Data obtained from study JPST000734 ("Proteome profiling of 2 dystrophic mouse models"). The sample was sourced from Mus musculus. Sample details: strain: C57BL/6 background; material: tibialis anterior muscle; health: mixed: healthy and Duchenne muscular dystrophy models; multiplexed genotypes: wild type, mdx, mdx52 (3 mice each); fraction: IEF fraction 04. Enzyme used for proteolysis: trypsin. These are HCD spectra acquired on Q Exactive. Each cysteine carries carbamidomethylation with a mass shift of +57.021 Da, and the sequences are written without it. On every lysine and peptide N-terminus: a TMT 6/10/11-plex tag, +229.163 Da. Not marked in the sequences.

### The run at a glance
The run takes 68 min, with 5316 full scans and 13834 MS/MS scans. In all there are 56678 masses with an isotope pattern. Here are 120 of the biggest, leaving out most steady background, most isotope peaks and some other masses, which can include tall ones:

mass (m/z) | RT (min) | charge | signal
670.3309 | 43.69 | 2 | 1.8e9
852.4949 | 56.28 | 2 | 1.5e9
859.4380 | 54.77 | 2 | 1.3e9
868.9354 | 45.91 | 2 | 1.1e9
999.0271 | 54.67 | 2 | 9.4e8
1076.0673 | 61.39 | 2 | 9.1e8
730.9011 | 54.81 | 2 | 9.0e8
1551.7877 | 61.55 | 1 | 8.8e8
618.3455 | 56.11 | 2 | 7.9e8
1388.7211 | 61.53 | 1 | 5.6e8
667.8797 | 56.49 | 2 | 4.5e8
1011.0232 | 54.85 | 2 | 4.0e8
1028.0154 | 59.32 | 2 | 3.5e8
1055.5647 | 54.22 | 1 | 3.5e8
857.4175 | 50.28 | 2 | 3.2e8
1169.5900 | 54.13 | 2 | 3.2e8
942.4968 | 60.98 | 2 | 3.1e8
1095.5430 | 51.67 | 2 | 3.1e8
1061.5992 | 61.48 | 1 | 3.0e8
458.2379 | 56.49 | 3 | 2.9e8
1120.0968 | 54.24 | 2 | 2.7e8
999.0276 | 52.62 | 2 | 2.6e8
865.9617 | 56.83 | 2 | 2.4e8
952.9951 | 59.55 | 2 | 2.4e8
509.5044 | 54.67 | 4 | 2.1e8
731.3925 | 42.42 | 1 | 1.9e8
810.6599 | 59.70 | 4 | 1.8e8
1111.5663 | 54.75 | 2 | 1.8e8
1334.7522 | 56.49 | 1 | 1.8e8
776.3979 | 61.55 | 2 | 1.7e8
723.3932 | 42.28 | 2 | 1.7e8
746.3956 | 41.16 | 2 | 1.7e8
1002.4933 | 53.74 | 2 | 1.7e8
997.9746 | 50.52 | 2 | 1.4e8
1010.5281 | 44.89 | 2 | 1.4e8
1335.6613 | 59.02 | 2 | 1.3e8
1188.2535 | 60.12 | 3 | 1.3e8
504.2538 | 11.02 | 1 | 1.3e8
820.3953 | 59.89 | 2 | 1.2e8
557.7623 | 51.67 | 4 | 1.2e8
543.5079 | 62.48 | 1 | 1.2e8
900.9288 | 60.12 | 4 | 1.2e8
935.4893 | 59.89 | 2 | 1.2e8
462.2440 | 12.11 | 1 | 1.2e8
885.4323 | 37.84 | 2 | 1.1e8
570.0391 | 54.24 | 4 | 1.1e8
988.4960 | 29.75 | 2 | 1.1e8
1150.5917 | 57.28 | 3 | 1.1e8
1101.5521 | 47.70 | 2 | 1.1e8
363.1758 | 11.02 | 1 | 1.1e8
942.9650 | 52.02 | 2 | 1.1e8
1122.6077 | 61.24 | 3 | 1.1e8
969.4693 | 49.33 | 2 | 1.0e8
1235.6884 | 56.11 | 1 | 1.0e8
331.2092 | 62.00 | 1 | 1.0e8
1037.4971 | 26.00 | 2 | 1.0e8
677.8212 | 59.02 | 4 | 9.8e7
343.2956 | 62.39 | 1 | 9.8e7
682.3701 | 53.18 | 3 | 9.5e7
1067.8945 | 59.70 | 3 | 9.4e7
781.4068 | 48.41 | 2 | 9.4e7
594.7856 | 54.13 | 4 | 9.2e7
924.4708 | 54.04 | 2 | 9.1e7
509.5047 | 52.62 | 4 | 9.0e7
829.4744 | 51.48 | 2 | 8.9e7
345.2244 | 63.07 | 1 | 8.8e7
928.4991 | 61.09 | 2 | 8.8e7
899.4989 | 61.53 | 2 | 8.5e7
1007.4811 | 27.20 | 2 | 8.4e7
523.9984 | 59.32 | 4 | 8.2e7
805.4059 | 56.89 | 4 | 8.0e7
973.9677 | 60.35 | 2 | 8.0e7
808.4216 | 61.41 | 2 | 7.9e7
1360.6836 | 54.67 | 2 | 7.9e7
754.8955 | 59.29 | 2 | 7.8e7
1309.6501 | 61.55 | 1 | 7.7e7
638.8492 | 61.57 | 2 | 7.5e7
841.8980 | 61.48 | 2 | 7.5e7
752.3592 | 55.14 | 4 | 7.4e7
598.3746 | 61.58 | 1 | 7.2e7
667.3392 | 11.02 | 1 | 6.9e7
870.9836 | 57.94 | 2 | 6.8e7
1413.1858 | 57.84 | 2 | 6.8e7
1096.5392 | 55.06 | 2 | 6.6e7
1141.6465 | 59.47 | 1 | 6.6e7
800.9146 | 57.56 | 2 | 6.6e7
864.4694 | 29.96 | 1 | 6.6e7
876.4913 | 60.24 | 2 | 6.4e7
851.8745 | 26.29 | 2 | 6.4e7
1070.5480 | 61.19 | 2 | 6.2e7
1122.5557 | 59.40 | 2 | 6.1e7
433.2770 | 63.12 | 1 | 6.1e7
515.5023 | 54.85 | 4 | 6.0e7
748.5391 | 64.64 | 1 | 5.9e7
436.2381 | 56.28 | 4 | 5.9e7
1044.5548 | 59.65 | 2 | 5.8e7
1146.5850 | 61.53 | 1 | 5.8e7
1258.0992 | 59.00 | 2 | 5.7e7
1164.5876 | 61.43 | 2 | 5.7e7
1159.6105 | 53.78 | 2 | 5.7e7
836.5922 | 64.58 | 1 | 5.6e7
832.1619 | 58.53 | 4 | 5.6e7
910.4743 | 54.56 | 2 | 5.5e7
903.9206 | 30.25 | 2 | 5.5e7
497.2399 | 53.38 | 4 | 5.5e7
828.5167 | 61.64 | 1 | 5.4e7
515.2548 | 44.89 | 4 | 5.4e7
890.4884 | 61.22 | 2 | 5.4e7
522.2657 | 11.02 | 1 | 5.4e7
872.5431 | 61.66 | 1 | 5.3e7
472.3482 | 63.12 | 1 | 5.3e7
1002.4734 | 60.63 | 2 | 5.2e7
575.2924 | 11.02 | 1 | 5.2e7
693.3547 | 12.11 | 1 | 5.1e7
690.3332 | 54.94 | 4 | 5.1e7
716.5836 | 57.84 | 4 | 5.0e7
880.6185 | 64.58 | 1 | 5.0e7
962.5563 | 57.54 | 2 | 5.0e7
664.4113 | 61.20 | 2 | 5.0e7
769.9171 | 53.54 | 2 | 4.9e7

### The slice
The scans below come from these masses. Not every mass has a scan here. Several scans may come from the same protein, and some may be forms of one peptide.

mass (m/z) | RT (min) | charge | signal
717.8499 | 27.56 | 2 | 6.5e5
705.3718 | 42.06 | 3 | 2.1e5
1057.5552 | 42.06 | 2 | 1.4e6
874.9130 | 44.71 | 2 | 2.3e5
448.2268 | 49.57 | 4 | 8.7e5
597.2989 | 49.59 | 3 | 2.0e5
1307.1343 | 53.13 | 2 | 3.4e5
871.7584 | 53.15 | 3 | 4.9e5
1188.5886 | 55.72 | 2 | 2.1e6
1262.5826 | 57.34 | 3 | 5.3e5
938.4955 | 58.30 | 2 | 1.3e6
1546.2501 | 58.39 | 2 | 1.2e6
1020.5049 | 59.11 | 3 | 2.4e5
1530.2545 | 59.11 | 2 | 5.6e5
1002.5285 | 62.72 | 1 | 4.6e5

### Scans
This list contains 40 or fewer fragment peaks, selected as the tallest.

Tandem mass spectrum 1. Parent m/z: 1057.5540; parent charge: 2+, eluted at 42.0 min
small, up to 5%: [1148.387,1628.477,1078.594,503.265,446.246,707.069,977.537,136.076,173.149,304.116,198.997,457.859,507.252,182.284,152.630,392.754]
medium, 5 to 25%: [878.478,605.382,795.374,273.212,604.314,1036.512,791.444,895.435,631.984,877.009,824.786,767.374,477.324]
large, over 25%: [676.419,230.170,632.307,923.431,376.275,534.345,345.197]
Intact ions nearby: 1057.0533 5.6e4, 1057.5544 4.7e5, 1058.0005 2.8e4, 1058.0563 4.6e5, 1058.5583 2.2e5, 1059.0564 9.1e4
Assignment: DTGEYQLTVSN[Deamidated]AAGTK - 99%
Source protein: Titin (Ttn, A2ASS6)
What each peak is: 376.275 [y1+ +K] | 477.324 [y2+ +T] | 534.345 [y3+ +G] | 605.382 [y4+ +A] | 676.419 [y5+ +A] | 791.444 [y6+ +N[Deamidated]] | 878.478 [y7+ +S] | 977.537 [y8+ +V] | 1078.594 [y9+ +T] | 345.197 [b1+ +D] | 446.246 [b2+ +T] | 503.265 [b3+ +G] | 632.307 [b4+ +E] | 795.374 [b5+ +Y] | 923.431 [b6+ +Q] | 1036.512 [b7+ +L] | 604.314 [a4+] | 767.374 [a5+] | 895.435 [a6+] | 136.076 [imm Y] | 230.170 [whole tag]

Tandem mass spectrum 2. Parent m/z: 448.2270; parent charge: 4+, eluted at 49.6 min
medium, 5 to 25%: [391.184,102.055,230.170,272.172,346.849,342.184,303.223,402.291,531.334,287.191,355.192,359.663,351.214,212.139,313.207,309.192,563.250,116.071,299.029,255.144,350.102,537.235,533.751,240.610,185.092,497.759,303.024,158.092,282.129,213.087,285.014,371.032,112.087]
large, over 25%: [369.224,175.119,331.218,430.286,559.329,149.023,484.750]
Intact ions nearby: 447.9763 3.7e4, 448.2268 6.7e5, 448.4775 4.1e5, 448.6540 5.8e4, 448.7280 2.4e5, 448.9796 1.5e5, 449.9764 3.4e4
Assignment: TVELDVADVPDPPR plus a calcium ion in place of two protons (+37.947 Da), site not determined - 90%
Source protein: Titin (Ttn, A2ASS6)
What each peak is: 175.119 [y1+ +R] | 272.172 [y2+ +P] | 369.224 [y3+ +P] | 359.663 [y6++ +VPD[Cation:Ca]] | 331.218 [b1+ +T] | 430.286 [b2+ +V] | 559.329 [b3+ +E] | 158.092 [y1-NH3+] | 255.144 [y2-NH3+] | 351.214 [y3-H2O+] | 303.223 [a1+] | 402.291 [a2+] | 531.334 [a3+] | 350.102 [internal VPD[Cation:Ca]] | 102.055 [imm E] | 112.087 [imm R-NH3] | 230.170 [whole tag]

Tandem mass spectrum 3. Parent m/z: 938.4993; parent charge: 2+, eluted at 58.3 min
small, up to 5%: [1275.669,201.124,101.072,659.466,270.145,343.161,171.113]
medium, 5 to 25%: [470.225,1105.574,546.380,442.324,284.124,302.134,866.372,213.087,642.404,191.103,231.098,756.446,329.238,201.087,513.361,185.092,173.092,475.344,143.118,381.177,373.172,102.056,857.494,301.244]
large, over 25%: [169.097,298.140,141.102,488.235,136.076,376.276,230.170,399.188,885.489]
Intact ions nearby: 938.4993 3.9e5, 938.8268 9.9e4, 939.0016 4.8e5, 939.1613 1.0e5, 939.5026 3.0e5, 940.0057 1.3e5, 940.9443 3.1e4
Assignment: VLAENEYGIGLPAETA - 99%
Source protein: Titin (Ttn, A2ASS6)
What each peak is: 191.103 [y2+ +TA] | 488.235 [y5+ +PAE] | 329.238 [b1+ +V] | 442.324 [b2+ +L] | 513.361 [b3+ +A] | 642.404 [b4+ +E] | 756.446 [b5+ +N] | 885.489 [b6+ +E] | 1105.574 [b8+ +YG] | 1275.669 [b10+ +IG] | 173.092 [y2-H2O+] | 302.134 [y3-H2O+] | 373.172 [y4-H2O+] | 470.225 [y5-H2O+] | 301.244 [a1+] | 857.494 [a6+] | 298.140 [internal PAE] | 399.188 [internal PAET] | 102.056 [imm E] | 136.076 [imm Y] | 230.170 [whole tag]

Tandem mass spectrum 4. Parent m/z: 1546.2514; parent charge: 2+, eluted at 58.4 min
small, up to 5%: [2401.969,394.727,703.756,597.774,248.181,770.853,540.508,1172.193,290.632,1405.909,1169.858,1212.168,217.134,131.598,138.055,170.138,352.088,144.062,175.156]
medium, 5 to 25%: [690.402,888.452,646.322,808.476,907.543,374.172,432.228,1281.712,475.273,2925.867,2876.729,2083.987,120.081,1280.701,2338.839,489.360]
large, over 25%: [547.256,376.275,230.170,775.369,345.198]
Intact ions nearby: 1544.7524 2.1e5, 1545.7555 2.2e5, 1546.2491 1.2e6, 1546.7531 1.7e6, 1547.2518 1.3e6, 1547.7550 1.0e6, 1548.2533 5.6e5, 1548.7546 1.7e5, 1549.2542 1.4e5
Assignment: DSDVELECEVM[Oxidation]GTTPFEVTW[Dioxidation]LK - 90%
Source protein: Titin (Ttn, A2ASS6)
What each peak is: 376.275 [y1+ +K] | 489.360 [y2+ +L] | 808.476 [y4+ +TW[Dioxidation]] | 907.543 [y5+ +V] | 1280.701 [y8+ +PFE] | 345.198 [b1+ +D] | 432.228 [b2+ +S] | 547.256 [b3+ +D] | 646.322 [b4+ +V] | 775.369 [b5+ +E] | 888.452 [b6+ +L] | 690.402 [y3-NH3+] | 374.172 [internal PFE] | 120.081 [imm F] | 230.170 [whole tag] | 1281.712 [y8+ iso1]

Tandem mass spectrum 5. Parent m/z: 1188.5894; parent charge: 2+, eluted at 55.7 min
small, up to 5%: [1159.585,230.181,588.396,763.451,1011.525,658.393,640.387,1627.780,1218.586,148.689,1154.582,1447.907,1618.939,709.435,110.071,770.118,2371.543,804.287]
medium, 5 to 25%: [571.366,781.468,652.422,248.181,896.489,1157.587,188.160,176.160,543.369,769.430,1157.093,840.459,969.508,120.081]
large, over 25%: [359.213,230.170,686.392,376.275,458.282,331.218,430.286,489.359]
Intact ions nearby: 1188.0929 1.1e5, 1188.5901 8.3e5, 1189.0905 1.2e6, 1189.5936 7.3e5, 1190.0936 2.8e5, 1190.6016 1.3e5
Assignment: EVLDM[Oxidation]AENAFDDEYLK - 99%
Source protein: Ecto-ADP-ribosyltransferase 3 (Art3, Q8R2G4)
What each peak is: 376.275 [y1+ +K] | 489.359 [y2+ +L] | 652.422 [y3+ +Y] | 781.468 [y4+ +E] | 896.489 [y5+ +D] | 1011.525 [y6+ +D] | 359.213 [b1+ +E] | 458.282 [b2+ +V] | 571.366 [b3+ +L] | 686.392 [b4+ +D] | 1218.586 [b9+] | 763.451 [y4-H2O+] | 769.430 [b5-CH4SO+] | 969.508 [b7-CH4SO+] | 1154.582 [b9-CH4SO+] | 331.218 [a1+] | 430.286 [a2+] | 543.369 [a3+] | 658.393 [a4+] | 120.081 [imm F] | 230.170 [whole tag]

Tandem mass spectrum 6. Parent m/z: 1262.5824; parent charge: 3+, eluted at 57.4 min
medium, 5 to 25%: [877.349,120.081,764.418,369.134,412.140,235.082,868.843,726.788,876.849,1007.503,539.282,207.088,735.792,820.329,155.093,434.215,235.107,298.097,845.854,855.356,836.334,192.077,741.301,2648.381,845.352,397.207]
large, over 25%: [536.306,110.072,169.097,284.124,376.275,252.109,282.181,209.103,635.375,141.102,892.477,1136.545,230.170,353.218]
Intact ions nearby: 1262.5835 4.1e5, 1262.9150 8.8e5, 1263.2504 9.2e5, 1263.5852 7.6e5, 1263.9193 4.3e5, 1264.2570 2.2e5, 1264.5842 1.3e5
Assignment: unknown

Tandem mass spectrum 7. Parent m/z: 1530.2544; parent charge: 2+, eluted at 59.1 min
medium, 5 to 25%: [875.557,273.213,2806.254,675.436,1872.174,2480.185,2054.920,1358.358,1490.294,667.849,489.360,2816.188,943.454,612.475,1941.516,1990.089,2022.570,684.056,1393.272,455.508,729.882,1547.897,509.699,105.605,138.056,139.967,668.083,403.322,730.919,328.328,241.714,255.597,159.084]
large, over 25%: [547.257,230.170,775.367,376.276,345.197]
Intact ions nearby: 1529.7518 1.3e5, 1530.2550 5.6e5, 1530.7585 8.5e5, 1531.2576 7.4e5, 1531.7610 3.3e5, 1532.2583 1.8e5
Relative to scan 4, the neutral mass is about 31.99 Da lighter. Shared peaks include scan 4's b1+, b3+, b5+, y1+ and y2+. Moved by the same mass: scan 4's y5+ to 875.557.
Assignment: DSDVELECEVM[Oxidation]GTTPFEVTWLK - 90%
Source protein: Titin (Ttn, A2ASS6)
What each peak is: 376.276 [y1+ +K] | 489.360 [y2+ +L] | 675.436 [y3+ +W] | 875.557 [y5+ +VT] | 345.197 [b1+ +D] | 547.257 [b3+ +SD] | 775.367 [b5+ +VE] | 230.170 [whole tag]

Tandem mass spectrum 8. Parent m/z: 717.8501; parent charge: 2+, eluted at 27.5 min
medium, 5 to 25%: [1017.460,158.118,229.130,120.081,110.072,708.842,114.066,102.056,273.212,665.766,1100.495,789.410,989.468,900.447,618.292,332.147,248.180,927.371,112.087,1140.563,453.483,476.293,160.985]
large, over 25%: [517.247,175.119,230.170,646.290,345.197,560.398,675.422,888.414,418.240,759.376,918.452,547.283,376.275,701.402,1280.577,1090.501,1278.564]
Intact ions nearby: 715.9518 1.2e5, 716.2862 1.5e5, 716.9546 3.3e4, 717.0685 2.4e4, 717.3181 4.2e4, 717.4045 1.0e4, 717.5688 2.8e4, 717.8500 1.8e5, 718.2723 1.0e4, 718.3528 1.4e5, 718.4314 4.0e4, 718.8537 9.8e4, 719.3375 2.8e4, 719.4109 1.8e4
Assignment: DGN[Deamidated]ELEETAAR - 99%
Source protein: Titin (Ttn, A2ASS6)
What each peak is: 175.119 [y1+ +R] | 418.240 [y4+ +TAA] | 547.283 [y5+ +E] | 789.410 [y7+ +LE] | 918.452 [y8+ +E] | 1090.501 [y10+ +GN[Deamidated]] | 345.197 [b1+ +D] | 517.247 [b3+ +GN[Deamidated]] | 646.290 [b4+ +E] | 759.376 [b5+ +L] | 888.414 [b6+ +E] | 1017.460 [b7+ +E] | 229.130 [y2-NH3+] | 900.447 [y8-H2O+] | 1100.495 [b8-H2O+] | 618.292 [a4+] | 989.468 [a7+] | 708.842 [precursor-H2O++] | 102.056 [imm E] | 112.087 [imm R-NH3] | 230.170 [whole tag]

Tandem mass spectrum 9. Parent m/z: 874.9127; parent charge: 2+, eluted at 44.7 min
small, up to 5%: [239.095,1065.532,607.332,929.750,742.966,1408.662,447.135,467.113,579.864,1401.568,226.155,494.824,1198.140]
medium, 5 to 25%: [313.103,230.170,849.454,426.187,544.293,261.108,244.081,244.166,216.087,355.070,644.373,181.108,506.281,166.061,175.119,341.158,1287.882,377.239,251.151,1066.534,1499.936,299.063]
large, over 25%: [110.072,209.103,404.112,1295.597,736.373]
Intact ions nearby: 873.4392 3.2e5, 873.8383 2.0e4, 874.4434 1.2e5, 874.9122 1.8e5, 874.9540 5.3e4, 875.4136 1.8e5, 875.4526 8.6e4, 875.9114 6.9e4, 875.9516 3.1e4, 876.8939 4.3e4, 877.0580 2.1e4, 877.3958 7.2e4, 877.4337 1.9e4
Assignment: FETEISEDDIHAN - 99%
Source protein: Titin (Ttn, A2ASS6)
What each peak is: 341.158 [y3+ +HAN] | 377.239 [b1+ +F] | 506.281 [b2+ +E] | 607.332 [b3+ +T] | 736.373 [b4+ +E] | 849.454 [b5+ +I] | 1065.532 [b7+ +SE] | 1295.597 [b9+ +DD] | 1408.662 [b10+ +I] | 181.108 [internal HA-CO] | 209.103 [internal HA] | 251.151 [internal IH] | 447.135 [internal SEDD] | 110.072 [imm H] | 230.170 [whole tag] | 1066.534 [b7+ iso1]

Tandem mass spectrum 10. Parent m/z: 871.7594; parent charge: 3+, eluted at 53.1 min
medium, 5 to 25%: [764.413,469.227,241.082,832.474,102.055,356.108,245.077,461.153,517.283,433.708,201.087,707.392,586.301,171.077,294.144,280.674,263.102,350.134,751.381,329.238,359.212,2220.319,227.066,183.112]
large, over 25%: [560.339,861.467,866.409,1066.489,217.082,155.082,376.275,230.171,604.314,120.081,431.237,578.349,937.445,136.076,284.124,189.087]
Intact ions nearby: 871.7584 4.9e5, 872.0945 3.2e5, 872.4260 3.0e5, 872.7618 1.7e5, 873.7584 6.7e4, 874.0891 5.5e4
Assignment: ESASFDAEISEEDIPGEW[Oxidation]K - 90%
Source protein: Titin (Ttn, A2ASS6)
What each peak is: 376.275 [y1+ +K] | 578.349 [y2+ +W[Oxidation]] | 707.392 [y3+ +E] | 764.413 [y4+ +G] | 861.467 [y5+ +P] | 431.237 [y5++] | 359.212 [b1+ +E] | 517.283 [b3+ +SA] | 604.314 [b4+ +S] | 751.381 [b5+ +F] | 866.409 [b6+ +D] | 937.445 [b7+ +A] | 1066.489 [b8+ +E] | 560.339 [y2-H2O+] | 586.301 [b4-H2O+] | 155.082 [internal PG] | 189.087 [internal SE-CO] | 201.087 [internal AE] | 217.082 [internal SE] | 227.066 [internal ED-H2O] | 245.077 [internal ED] | 263.102 [internal FD] | 284.124 [internal PGE] | 350.134 [internal SFD] | 461.153 [internal SEED] | 102.055 [imm E] | 120.081 [imm F] | 230.171 [whole tag]

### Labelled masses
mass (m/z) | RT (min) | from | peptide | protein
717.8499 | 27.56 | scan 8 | DGN[Deamidated]ELEETAAR | Ttn
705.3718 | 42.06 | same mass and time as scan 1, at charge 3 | DTGEYQLTVSN[Deamidated]AAGTK | Ttn
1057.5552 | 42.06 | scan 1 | DTGEYQLTVSN[Deamidated]AAGTK | Ttn
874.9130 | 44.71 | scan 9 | FETEISEDDIHAN | Ttn
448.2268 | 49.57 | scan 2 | TVELDVADVPDPPR with a calcium ion in place of two protons (+37.947 Da) (unlocalised) | Ttn
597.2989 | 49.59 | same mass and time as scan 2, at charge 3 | TVELDVADVPDPPR, carrying a calcium ion in place of two protons (+37.947 Da) at an undetermined site | Ttn
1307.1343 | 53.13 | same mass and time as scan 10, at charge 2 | ESASFDAEISEEDIPGEW[Oxidation]K | Ttn
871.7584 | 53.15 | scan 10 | ESASFDAEISEEDIPGEW[Oxidation]K | Ttn
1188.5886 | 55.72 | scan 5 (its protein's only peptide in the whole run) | EVLDM[Oxidation]AENAFDDEYLK | Art3 (rests on one peptide)
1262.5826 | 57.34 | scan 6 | not assigned | -
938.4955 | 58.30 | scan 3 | VLAENEYGIGLPAETA | Ttn
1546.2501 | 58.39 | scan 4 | DSDVELECEVM[Oxidation]GTTPFEVTW[Dioxidation]LK | Ttn
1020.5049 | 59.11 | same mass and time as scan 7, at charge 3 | DSDVELECEVM[Oxidation]GTTPFEVTWLK | Ttn
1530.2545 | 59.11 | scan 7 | DSDVELECEVM[Oxidation]GTTPFEVTWLK | Ttn
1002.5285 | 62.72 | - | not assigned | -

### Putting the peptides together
- Scans 1, 2, 3, 4, 7, 8, 9 and 10: 7 peptides of Titin (Ttn, A2ASS6). These scans cover residues 5857-5878, 13201-13219, 13915-13927, 19366-19381, 23814-23829, 26533-26543 and 32902-32915 of its 35213 residues.